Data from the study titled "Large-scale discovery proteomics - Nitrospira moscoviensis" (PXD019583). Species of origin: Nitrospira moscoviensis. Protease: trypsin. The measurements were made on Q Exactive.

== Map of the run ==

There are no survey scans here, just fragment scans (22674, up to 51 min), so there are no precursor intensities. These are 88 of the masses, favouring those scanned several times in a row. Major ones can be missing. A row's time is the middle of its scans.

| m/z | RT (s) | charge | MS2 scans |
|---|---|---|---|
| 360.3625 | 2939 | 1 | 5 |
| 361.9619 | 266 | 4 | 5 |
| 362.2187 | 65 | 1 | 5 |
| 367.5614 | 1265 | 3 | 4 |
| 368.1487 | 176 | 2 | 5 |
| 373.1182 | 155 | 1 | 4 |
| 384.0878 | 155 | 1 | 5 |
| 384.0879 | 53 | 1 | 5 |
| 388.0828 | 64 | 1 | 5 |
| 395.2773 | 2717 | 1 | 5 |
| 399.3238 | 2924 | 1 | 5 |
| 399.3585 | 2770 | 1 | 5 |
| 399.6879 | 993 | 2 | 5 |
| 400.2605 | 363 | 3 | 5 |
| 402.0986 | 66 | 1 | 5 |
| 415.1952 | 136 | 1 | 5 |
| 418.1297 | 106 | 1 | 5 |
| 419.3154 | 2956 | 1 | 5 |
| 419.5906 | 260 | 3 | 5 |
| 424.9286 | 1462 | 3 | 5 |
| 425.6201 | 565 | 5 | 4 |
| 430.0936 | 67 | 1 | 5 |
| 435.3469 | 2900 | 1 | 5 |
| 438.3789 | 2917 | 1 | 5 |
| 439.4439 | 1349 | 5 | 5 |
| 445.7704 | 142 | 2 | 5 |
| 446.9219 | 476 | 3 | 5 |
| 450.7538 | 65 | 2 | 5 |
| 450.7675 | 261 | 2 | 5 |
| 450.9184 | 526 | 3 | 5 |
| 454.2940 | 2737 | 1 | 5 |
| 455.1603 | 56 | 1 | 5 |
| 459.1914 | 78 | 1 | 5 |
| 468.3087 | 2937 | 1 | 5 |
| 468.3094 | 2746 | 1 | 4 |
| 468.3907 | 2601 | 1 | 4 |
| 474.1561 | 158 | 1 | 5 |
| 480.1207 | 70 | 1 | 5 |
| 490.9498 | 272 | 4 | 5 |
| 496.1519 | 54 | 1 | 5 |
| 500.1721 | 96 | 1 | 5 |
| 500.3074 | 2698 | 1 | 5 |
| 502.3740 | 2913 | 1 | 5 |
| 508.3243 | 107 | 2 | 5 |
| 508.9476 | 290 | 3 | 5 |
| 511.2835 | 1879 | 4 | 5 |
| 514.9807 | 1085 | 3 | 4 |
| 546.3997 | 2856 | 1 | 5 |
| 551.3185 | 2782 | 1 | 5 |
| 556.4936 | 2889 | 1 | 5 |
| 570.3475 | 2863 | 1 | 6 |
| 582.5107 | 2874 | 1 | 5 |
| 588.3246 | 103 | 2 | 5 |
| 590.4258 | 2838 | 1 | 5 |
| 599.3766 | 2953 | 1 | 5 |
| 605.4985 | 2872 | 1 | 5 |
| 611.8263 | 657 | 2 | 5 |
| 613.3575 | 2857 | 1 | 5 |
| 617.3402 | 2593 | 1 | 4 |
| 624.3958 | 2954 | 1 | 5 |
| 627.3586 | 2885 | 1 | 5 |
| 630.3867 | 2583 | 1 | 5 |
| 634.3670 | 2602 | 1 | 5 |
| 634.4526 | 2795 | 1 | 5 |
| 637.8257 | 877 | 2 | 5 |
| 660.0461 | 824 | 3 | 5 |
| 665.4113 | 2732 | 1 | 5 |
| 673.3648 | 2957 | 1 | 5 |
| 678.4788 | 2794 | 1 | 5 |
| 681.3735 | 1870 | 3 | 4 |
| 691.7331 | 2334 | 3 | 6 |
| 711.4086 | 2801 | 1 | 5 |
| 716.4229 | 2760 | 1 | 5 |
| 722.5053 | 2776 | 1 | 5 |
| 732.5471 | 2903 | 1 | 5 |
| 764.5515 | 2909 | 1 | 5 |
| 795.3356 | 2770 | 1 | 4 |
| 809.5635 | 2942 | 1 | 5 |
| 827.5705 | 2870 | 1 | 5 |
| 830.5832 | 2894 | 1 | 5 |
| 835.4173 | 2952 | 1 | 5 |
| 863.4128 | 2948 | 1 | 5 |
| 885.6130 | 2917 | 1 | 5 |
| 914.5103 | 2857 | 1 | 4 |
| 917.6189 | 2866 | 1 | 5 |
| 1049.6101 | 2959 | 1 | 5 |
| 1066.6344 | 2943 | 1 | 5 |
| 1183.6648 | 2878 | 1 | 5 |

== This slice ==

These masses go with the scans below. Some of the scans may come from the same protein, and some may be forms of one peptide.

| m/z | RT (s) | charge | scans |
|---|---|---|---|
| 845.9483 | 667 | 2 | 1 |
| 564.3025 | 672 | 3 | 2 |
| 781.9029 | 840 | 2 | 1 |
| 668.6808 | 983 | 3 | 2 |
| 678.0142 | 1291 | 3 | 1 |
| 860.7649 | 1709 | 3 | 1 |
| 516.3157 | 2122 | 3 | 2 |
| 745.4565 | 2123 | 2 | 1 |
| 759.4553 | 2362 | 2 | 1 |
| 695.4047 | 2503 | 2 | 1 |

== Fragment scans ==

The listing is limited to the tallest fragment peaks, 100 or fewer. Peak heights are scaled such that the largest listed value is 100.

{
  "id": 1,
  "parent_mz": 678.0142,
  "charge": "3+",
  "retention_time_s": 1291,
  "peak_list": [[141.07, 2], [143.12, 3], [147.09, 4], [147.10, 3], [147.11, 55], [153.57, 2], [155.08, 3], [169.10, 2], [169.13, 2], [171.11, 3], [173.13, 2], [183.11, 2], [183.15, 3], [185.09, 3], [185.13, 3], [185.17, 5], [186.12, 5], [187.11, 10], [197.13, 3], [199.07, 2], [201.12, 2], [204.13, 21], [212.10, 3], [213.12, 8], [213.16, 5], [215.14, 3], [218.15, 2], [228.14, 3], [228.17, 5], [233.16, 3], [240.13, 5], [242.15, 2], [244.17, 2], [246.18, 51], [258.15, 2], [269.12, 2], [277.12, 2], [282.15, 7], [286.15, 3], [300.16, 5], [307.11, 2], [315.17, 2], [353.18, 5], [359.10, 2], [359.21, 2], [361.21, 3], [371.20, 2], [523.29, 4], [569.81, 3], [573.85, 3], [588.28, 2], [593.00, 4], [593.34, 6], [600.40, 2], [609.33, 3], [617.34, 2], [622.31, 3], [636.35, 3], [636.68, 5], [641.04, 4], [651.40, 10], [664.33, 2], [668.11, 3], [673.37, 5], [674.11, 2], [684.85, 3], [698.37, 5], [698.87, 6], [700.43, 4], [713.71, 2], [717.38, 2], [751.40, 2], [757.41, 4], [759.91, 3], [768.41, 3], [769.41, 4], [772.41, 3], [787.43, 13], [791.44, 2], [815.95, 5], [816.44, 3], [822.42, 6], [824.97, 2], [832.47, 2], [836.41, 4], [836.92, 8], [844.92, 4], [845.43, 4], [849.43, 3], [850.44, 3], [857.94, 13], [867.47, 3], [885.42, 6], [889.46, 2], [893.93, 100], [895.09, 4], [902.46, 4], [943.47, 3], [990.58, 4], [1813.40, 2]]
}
Sequences that fit:
  [Formyl]-ALSAQNRNVRQEFEDVK (85%)
Protein: Uncharacterized protein (NITMOv2_0954, A0A0K2G8V4)
Fragment ions: 147.11 y1+, 246.18 y2+, 361.21 y3+, 213.12 b2+, 300.16 b3+, 371.20 b4+, 569.81 b10++, 698.37 b12++, 836.41 b14++, 893.93 b15++, 943.47 b16++, 228.17 y2-H2O+, 822.42 y13-H2O++, 857.94 y14-H2O++, 282.15 b3-H2O+, 353.18 b4-H2O+, 885.42 b15-NH3++, 185.13 a2+, 173.13 internal LS-CO, 183.11 internal LS-H2O, 201.12 internal LS, 277.12 internal EF, 698.87 b12++ isotope, 836.92 b14++ isotope

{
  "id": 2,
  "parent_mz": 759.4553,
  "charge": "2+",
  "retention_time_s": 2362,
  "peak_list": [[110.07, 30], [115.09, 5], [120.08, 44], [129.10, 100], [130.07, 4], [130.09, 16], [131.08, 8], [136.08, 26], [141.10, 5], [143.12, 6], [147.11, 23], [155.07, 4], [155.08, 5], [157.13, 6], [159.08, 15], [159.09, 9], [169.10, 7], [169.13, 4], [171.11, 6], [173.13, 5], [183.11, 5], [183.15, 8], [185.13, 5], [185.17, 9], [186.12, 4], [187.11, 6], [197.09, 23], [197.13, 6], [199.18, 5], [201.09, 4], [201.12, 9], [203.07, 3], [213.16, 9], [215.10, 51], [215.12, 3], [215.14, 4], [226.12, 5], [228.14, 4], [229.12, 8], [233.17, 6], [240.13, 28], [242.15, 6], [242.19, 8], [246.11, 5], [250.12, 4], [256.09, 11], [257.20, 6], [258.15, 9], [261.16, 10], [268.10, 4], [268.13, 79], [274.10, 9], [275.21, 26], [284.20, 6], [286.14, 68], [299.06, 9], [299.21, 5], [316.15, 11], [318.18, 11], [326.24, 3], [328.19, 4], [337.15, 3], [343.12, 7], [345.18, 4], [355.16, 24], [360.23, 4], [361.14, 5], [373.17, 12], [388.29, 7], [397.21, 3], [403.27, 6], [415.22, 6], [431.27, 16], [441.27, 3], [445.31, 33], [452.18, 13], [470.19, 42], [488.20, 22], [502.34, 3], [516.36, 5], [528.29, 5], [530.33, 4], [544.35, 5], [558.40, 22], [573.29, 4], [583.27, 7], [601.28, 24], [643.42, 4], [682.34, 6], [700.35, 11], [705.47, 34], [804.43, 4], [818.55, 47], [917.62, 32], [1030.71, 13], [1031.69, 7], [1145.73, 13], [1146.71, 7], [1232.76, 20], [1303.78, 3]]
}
Sequences that fit:
  [Formyl]-VSASDLVLFLGLKK (85%)
Protein: Uncharacterized protein (NITMOv2_0954, A0A0K2G8V4)
Fragment ions: 147.11 y1+, 275.21 y2+, 388.29 y3+, 445.31 y4+, 558.40 y5+, 705.47 y6+, 818.55 y7+, 917.62 y8+, 1030.71 y9+, 1145.73 y10+, 1232.76 y11+, 215.10 b2+, 286.14 b3+, 373.17 b4+, 488.20 b5+, 601.28 b6+, 700.35 b7+, 129.10 y1-H2O+, 130.09 y1-NH3+, 257.20 y2-H2O+, 197.09 b2-H2O+, 268.13 b3-H2O+, 355.16 b4-H2O+, 470.19 b5-H2O+, 583.27 b6-H2O+, 682.34 b7-H2O+, 187.11 a2+, 258.15 a3+, 345.18 a4+, 573.29 a6+, 131.08 internal SA-CO, 143.12 internal LG-CO, 159.08 internal SA, 171.11 internal LG, 185.17 internal LV-CO, 201.12 internal DL-CO, 203.07 internal SD, 213.16 internal LV, 229.12 internal DL, 233.17 internal LF-CO, 242.19 internal LK, 246.11 internal SAS, 256.09 internal ASD-H2O, 261.16 internal LF, 274.10 internal ASD, 284.20 internal LGL, 299.21 internal GLK, 316.15 internal SDL, 318.18 internal FLG, 326.24 internal LVL, 328.19 internal DLV, 360.23 internal VLF, 361.14 internal SASD, 415.22 internal SDLV, 431.27 internal LFLG, 441.27 internal DLVL, 120.08 F immonium

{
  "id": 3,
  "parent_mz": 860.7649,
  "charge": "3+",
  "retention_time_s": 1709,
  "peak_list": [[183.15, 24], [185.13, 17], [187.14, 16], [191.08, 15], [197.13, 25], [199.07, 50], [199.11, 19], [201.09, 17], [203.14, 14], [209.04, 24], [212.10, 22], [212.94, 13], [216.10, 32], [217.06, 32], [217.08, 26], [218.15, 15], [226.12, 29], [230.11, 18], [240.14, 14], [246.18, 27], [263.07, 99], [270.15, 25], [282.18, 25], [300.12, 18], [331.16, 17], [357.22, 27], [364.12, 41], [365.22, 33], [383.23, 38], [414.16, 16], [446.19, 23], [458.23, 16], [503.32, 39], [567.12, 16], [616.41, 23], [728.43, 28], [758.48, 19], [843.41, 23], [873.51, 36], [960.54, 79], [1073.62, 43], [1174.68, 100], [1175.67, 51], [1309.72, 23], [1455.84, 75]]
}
Sequences that fit:
  M[Oxidation]DTTNTDTQTPAITLSDAALKEVK (90%)
Protein: FeS cluster assembly protein (iscA, A0A0K2GJ83)
Fragment ions: 246.18 y2+, 503.32 y4+, 616.41 y5+, 758.48 y7+, 873.51 y8+, 960.54 y9+, 1073.62 y10+, 1174.68 y11+, 1455.84 y14+, 728.43 y14++, 263.07 b2+, 364.12 b3+, 357.22 y3-H2O+, 199.07 b2-CH4SO+, 300.12 b3-CH4SO+, 185.13 internal AI, 199.11 internal TP, 212.10 internal TQ-H2O, 216.10 internal TN, 217.08 internal DT, 230.11 internal TQ, 270.15 internal TPA, 282.18 internal PAI, 331.16 internal TQT, 383.23 internal TPAI

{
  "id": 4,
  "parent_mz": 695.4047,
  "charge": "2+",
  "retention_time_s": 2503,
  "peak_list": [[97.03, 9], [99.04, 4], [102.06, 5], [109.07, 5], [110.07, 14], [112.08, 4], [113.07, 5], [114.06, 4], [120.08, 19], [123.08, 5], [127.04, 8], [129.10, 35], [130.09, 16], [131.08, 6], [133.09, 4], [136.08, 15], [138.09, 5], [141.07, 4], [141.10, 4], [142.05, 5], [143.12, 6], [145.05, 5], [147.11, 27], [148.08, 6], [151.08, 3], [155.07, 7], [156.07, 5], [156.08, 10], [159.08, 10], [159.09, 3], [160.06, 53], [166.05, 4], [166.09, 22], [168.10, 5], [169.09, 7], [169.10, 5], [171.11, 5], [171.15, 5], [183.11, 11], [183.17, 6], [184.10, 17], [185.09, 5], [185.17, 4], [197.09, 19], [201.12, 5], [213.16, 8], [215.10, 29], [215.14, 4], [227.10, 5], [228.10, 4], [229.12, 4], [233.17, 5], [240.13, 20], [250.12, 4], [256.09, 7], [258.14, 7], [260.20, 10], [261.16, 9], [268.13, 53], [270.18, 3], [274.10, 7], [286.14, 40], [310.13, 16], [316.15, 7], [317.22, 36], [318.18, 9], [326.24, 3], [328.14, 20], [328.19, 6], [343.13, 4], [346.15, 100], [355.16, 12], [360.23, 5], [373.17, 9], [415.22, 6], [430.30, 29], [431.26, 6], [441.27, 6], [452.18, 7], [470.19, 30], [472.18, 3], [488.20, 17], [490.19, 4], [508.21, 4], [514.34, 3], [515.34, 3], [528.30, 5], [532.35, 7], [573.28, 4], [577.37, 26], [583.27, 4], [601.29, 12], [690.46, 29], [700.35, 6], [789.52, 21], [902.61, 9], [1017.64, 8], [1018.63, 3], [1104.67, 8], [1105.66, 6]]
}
Against scan 2, the neutral mass is about 128.10 Da lighter. Recurring here: that scan's b2+, b3+, b4+, b5+, b6+, b7+ and y1+. Moved by the same mass: that scan's y3+ to 260.20 (y2+ here), y4+ to 317.22 (y3+ here), y5+ to 430.30 (y4+ here), y6+ to 577.37 (y5+ here), y7+ to 690.46 (y6+ here).
Sequences that fit:
  [Formyl]-VSASDLVLFLGLK (90%)
Protein: Uncharacterized protein (NITMOv2_0954, A0A0K2G8V4)
Fragment ions: 147.11 y1+, 260.20 y2+, 317.22 y3+, 430.30 y4+, 577.37 y5+, 690.46 y6+, 789.52 y7+, 902.61 y8+, 1017.64 y9+, 1104.67 y10+, 215.10 b2+, 286.14 b3+, 373.17 b4+, 488.20 b5+, 601.29 b6+, 700.35 b7+, 129.10 y1-H2O+, 130.09 y1-NH3+, 197.09 b2-H2O+, 268.13 b3-H2O+, 355.16 b4-H2O+, 470.19 b5-H2O+, 583.27 b6-H2O+, 258.14 a3+, 131.08 internal SA-CO, 141.07 internal SA-H2O, 143.12 internal LG-CO, 159.08 internal SA, 171.11 internal LG, 185.17 internal LV-CO, 201.12 internal DL-CO, 213.16 internal LV, 229.12 internal DL, 233.17 internal LF-CO, 256.09 internal ASD-H2O, 261.16 internal LF, 274.10 internal ASD, 316.15 internal SDL, 318.18 internal FLG, 326.24 internal LVL, 328.19 internal DLV, 360.23 internal VLF, 415.22 internal SDLV, 431.26 internal LFLG, 441.27 internal DLVL, 120.08 F immonium

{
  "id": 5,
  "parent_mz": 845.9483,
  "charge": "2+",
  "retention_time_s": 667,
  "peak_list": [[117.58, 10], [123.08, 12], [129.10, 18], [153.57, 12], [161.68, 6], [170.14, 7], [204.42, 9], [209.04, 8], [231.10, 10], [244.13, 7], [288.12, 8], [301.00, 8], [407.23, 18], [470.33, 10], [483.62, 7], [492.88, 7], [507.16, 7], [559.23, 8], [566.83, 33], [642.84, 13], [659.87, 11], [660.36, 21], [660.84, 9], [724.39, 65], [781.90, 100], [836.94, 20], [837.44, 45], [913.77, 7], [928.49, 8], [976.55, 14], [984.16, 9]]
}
Sequences that fit:
  KDEADRIVSNRPYK (90%)
Protein: Uncharacterized protein (NITMOv2_0954, A0A0K2G8V4)
Fragment ions: 407.23 y3+, 976.55 y8+, 566.83 y9++, 659.87 y11++, 724.39 y12++, 781.90 y13++, 244.13 b2+, 559.23 b5+, 642.84 b11++, 129.10 y1-H2O+, 836.94 precursor-H2O++, 837.44 precursor-NH3++

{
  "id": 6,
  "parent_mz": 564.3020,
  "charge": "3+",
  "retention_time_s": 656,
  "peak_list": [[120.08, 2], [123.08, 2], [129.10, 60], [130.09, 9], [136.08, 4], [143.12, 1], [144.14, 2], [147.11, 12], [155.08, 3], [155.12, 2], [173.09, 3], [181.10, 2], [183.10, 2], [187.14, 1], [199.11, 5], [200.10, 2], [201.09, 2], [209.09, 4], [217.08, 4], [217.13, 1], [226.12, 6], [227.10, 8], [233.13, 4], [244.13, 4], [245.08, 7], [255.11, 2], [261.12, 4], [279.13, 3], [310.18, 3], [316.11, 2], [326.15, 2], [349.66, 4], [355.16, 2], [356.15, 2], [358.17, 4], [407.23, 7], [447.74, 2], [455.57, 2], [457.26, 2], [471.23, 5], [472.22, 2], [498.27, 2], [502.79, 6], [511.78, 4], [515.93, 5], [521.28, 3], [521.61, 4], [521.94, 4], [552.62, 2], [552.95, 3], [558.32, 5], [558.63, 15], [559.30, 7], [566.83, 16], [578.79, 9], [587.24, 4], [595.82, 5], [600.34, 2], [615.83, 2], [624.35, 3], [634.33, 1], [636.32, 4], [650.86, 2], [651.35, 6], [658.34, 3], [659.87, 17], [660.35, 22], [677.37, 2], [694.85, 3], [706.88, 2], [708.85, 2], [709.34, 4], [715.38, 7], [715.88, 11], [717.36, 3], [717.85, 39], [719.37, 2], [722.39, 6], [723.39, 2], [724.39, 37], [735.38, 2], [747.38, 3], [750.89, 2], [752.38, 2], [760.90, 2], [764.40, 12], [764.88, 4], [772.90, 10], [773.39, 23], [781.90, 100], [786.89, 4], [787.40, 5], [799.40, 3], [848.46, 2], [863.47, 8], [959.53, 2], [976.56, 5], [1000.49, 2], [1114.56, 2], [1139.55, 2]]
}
The same neutral mass as scan 5, in a different charge state and at about the same time. Shared peaks include scan 5's b2+, y3+, y8+, y9++, y11++, y12++ and y13++.
Sequences that fit:
  KDEADRIVSNRPYK (99%)
Protein: Uncharacterized protein (NITMOv2_0954, A0A0K2G8V4)
Fragment ions: 147.11 y1+, 310.18 y2+, 407.23 y3+, 677.37 y5+, 764.40 y6+, 863.47 y7+, 976.56 y8+, 566.83 y9++, 624.35 y10++, 659.87 y11++, 724.39 y12++, 781.90 y13++, 521.61 y13+++, 244.13 b2+, 358.17 b6++, 772.90 b13++, 129.10 y1-H2O+, 130.09 y1-NH3+, 660.35 y5-NH3+, 747.38 y6-NH3+, 959.53 y8-NH3+, 558.32 y9-NH3++, 615.83 y10-NH3++, 650.86 y11-H2O++, 651.35 y11-NH3++, 715.38 y12-H2O++, 715.88 y12-NH3++, 773.39 y13-NH3++, 226.12 b2-H2O+, 227.10 b2-NH3+, 355.16 b3-H2O+, 356.15 b3-NH3+, 349.66 b6-NH3++, 634.33 b11-NH3++, 558.63 precursor-NH3+++, 173.09 internal EA-CO, 201.09 internal EA, 217.08 internal DE-CO, 233.13 internal PY-CO, 245.08 internal DE, 261.12 internal PY, 316.11 internal DEA, 457.26 internal VSNR, 136.08 Y immonium, 521.94 y13+++ isotope

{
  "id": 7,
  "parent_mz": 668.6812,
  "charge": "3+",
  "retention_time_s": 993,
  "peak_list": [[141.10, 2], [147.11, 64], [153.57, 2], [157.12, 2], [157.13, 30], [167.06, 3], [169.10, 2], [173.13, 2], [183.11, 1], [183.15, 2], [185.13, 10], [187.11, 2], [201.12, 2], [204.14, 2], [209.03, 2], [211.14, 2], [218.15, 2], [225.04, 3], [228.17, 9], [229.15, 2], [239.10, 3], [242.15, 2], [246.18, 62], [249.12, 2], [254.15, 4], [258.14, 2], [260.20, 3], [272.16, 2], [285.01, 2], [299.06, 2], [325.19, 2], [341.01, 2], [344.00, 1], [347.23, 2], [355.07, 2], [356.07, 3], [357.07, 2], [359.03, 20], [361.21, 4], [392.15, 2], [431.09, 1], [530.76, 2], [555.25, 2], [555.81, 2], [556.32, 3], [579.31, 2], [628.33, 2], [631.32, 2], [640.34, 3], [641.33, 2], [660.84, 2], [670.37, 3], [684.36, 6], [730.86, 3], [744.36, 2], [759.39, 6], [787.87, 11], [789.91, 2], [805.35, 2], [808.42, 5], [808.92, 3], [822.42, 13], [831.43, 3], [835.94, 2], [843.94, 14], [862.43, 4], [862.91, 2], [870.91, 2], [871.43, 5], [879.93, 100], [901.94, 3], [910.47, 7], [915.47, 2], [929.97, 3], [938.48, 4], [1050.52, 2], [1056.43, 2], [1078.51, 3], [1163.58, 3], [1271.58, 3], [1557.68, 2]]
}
Compared with scan 1, the neutral mass is about 28.00 Da lighter. Recurring here: scan 1's y1+, y2+ and y3+. Shifted by that mass, divided by the ion's charge: scan 1's b2+ to 185.13, b3+ to 272.16, b10++ to 555.81, b12++ to 684.36, b14++ to 822.42.
Sequences that fit:
  ALSAQNRNVRQEFEDVK (99%)
Protein: Uncharacterized protein (NITMOv2_0954, A0A0K2G8V4)
Fragment ions: 147.11 y1+, 246.18 y2+, 361.21 y3+, 1050.52 y8+, 831.43 y13++, 910.47 y15++, 185.13 b2+, 272.16 b3+, 555.81 b10++, 684.36 b12++, 822.42 b14++, 879.93 b15++, 228.17 y2-H2O+, 229.15 y2-NH3+, 901.94 y15-NH3++, 254.15 b3-H2O+, 325.19 b4-H2O+, 870.91 b15-H2O++, 871.43 b15-NH3++, 157.13 a2+, 173.13 internal LS-CO, 183.11 internal LS-H2O, 201.12 internal LS, 392.15 internal FED, 556.32 b10++ isotope

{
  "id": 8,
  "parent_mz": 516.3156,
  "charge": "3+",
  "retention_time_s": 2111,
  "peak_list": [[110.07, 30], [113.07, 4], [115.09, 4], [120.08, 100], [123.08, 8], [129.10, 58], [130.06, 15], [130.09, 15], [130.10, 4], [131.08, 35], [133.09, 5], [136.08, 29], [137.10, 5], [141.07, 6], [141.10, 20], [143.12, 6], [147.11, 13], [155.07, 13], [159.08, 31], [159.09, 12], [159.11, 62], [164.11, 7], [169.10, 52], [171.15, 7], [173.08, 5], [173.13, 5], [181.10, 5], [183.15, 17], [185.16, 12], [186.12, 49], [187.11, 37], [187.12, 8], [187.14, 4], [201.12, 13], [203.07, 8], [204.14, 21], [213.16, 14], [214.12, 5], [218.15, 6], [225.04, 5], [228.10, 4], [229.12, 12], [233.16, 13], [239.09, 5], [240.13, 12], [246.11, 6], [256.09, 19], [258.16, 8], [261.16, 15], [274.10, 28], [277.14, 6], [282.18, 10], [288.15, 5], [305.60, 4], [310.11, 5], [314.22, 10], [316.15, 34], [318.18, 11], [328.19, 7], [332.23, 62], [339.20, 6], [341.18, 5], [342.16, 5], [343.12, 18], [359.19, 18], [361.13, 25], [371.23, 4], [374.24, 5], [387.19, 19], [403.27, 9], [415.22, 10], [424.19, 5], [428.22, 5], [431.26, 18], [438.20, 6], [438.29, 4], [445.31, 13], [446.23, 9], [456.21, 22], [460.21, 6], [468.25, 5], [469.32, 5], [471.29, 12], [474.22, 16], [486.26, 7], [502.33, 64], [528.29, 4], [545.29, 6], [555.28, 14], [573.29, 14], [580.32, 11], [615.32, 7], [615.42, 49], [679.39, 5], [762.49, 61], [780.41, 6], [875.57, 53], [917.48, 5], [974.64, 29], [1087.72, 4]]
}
Sequences that fit:
  VSASDLVLFLGLK[Carbamidomethyl]K (75%)
Protein: Uncharacterized protein (NITMOv2_0954, A0A0K2G8V4), if the peptide is right
Fragment ions: 147.11 y1+, 332.23 y2+, 445.31 y3+, 502.33 y4+, 615.42 y5+, 762.49 y6+, 875.57 y7+, 438.29 y7++, 974.64 y8+, 1087.72 y9+, 187.11 b2+, 460.21 b5+, 573.29 b6+, 129.10 y1-H2O+, 130.09 y1-NH3+, 314.22 y2-H2O+, 169.10 b2-H2O+, 240.13 b3-H2O+, 555.28 b6-H2O+, 159.11 a2+, 545.29 a6+, 131.08 internal SA-CO, 141.07 internal SA-H2O, 159.08 internal SA, 185.16 internal LV-CO, 201.12 internal DL-CO, 203.07 internal SD, 213.16 internal LV, 228.10 internal SAS-H2O, 229.12 internal DL, 233.16 internal LF-CO, 246.11 internal SAS, 256.09 internal ASD-H2O, 261.16 internal LF, 274.10 internal ASD, 316.15 internal SDL, 318.18 internal FLG, 328.19 internal DLV, 361.13 internal SASD, 374.24 internal LFL, 387.19 internal ASDL, 431.26 internal LFLG, 469.32 internal LGLK[Carbamidomethyl], 120.08 F immonium

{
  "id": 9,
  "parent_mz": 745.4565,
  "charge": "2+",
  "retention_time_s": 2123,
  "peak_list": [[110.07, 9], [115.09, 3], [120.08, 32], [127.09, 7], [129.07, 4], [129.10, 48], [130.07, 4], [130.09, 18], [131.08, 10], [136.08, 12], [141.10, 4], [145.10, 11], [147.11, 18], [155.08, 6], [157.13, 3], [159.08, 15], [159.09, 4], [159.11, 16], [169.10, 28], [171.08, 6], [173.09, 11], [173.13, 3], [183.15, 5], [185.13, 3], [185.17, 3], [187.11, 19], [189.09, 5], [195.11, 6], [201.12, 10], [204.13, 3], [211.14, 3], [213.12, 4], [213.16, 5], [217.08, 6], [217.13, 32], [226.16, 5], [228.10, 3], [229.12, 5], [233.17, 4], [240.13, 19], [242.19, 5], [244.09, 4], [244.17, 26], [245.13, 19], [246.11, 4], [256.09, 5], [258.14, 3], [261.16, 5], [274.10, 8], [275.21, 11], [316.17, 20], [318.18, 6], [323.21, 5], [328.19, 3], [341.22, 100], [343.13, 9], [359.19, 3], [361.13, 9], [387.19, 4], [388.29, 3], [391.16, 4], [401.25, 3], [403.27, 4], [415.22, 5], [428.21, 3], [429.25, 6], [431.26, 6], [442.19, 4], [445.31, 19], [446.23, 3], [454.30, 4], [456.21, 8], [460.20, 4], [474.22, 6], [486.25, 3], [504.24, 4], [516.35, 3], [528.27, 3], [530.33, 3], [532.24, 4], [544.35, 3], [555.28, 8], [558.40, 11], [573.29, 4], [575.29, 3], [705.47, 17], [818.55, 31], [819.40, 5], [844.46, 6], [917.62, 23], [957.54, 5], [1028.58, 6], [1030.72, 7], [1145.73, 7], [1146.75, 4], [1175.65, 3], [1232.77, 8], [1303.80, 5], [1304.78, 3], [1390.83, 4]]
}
Relative to scan 2, this peptide measures about 28.00 Da lighter. The peaks in common include that scan's y3+, y4+, y5+, y6+, y7+, y8+, y10+ and y11+. Shifted by that mass: scan 2's b2+ to 187.11, b3+ to 258.14, b5+ to 460.20, b6+ to 573.29.
Sequences that fit:
  VSASDLVLFLGLKK (99%)
Protein: Uncharacterized protein (NITMOv2_0954, A0A0K2G8V4)
Fragment ions: 147.11 y1+, 275.21 y2+, 388.29 y3+, 445.31 y4+, 558.40 y5+, 705.47 y6+, 818.55 y7+, 917.62 y8+, 1145.73 y10+, 1232.77 y11+, 1303.80 y12+, 1390.83 y13+, 187.11 b2+, 258.14 b3+, 460.20 b5+, 573.29 b6+, 129.10 y1-H2O+, 130.09 y1-NH3+, 169.10 b2-H2O+, 240.13 b3-H2O+, 442.19 b5-H2O+, 555.28 b6-H2O+, 159.11 a2+, 228.10 internal SAS-H2O, 246.11 internal SAS, 256.09 internal ASD-H2O, 274.10 internal ASD, 318.18 internal FLG, 328.19 internal DLV, 361.13 internal SASD, 387.19 internal ASDL, 431.26 internal LFLG, 120.08 F immonium
Likely co-fragmented peptide: TDPFALFNEIPPK (2+), giving 217.08 b2+, 244.17 y2+, 341.22 y3+, 454.30 y4+, 532.24 b5+, 844.46 y7+, 957.54 y8+, 1028.58 y9+, 1175.65 y10+

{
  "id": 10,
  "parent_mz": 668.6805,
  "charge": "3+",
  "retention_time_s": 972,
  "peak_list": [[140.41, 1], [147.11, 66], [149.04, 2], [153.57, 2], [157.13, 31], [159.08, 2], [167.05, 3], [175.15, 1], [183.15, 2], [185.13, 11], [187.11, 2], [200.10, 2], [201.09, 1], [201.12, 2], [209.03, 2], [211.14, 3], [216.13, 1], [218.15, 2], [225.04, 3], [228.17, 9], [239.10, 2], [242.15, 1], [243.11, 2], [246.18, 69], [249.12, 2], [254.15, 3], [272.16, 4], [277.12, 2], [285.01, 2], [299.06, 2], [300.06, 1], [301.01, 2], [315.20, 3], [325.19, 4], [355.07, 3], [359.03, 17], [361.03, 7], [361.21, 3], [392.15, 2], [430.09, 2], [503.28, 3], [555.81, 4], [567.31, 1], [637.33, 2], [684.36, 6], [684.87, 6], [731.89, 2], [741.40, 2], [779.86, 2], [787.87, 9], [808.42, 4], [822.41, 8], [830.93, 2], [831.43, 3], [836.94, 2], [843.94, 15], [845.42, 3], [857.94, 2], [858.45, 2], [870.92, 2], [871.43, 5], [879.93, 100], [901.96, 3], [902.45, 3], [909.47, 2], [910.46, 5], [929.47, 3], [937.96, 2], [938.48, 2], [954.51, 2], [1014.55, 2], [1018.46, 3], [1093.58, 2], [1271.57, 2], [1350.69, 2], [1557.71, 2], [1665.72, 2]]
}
Same precursor as scan 7 and at about the same time. Shared peaks include that scan's b12++, b14++, b15++, y1+, y2+, y3+, y13++ and y15++.
Sequences that fit:
  ALSAQNRNVRQEFEDVK (99%)
Protein: Uncharacterized protein (NITMOv2_0954, A0A0K2G8V4)
Fragment ions: 147.11 y1+, 246.18 y2+, 361.21 y3+, 637.33 y5+, 831.43 y13++, 910.46 y15++, 185.13 b2+, 272.16 b3+, 741.40 b7+, 954.51 b9+, 555.81 b10++, 684.36 b12++, 822.41 b14++, 879.93 b15++, 929.47 b16++, 228.17 y2-H2O+, 857.94 y14-H2O++, 901.96 y15-NH3++, 254.15 b3-H2O+, 325.19 b4-H2O+, 1093.58 b10-NH3+, 1350.69 b12-NH3+, 870.92 b15-H2O++, 871.43 b15-NH3++, 157.13 a2+, 159.08 internal SA, 200.10 internal AQ, 201.12 internal LS, 249.12 internal EF-CO, 277.12 internal EF, 392.15 internal FED, 684.87 b12++ isotope

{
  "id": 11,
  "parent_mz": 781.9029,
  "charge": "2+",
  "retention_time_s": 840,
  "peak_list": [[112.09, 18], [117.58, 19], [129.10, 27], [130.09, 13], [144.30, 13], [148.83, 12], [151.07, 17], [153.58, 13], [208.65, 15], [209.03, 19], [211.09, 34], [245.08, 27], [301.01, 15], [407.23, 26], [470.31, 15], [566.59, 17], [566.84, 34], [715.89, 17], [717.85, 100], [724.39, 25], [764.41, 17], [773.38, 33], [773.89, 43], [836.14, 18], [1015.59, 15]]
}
Compared with scan 5, the neutral mass is about 128.09 Da lighter. The peaks in common include that scan's y3+, y9++ and y12++.
Sequences that fit:
  DEADRIVSNRPYK (90%)
Protein: Uncharacterized protein (NITMOv2_0954, A0A0K2G8V4)
Fragment ions: 407.23 y3+, 764.41 y6+, 566.84 y9++, 724.39 y12++, 245.08 b2+, 129.10 y1-H2O+, 130.09 y1-NH3+, 773.38 precursor-NH3++, 112.09 R-NH3 immonium, 773.89 precursor-NH3++ isotope

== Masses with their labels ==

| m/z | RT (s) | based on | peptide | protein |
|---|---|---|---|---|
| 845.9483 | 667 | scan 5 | KDEADRIVSNRPYK | Uncharacterized protein (A0A0K2G8V4) |
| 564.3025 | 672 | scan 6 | KDEADRIVSNRPYK | Uncharacterized protein (A0A0K2G8V4) |
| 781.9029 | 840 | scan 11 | DEADRIVSNRPYK | Uncharacterized protein (A0A0K2G8V4) |
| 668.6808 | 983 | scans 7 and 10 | ALSAQNRNVRQEFEDVK | Uncharacterized protein (A0A0K2G8V4) |
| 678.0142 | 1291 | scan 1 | [Formyl]-ALSAQNRNVRQEFEDVK | Uncharacterized protein (A0A0K2G8V4) |
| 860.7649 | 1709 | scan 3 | M[Oxidation]DTTNTDTQTPAITLSDAALKEVK | iscA |
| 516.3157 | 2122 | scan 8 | VSASDLVLFLGLK[Carbamidomethyl]K (uncertain) | Uncharacterized protein (A0A0K2G8V4), if the peptide is right |
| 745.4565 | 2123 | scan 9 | VSASDLVLFLGLKK | Uncharacterized protein (A0A0K2G8V4) |
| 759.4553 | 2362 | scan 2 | [Formyl]-VSASDLVLFLGLKK | Uncharacterized protein (A0A0K2G8V4) |
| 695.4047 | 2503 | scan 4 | [Formyl]-VSASDLVLFLGLK | Uncharacterized protein (A0A0K2G8V4) |

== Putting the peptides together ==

- Scans 1, 2, 4, 5, 6, 7, 9, 10 and 11: 5 peptides of Uncharacterized protein (NITMOv2_0954, A0A0K2G8V4). These scans cover residues 101-117 and 176-202 of its 229 residues. Scan 8 may belong here too.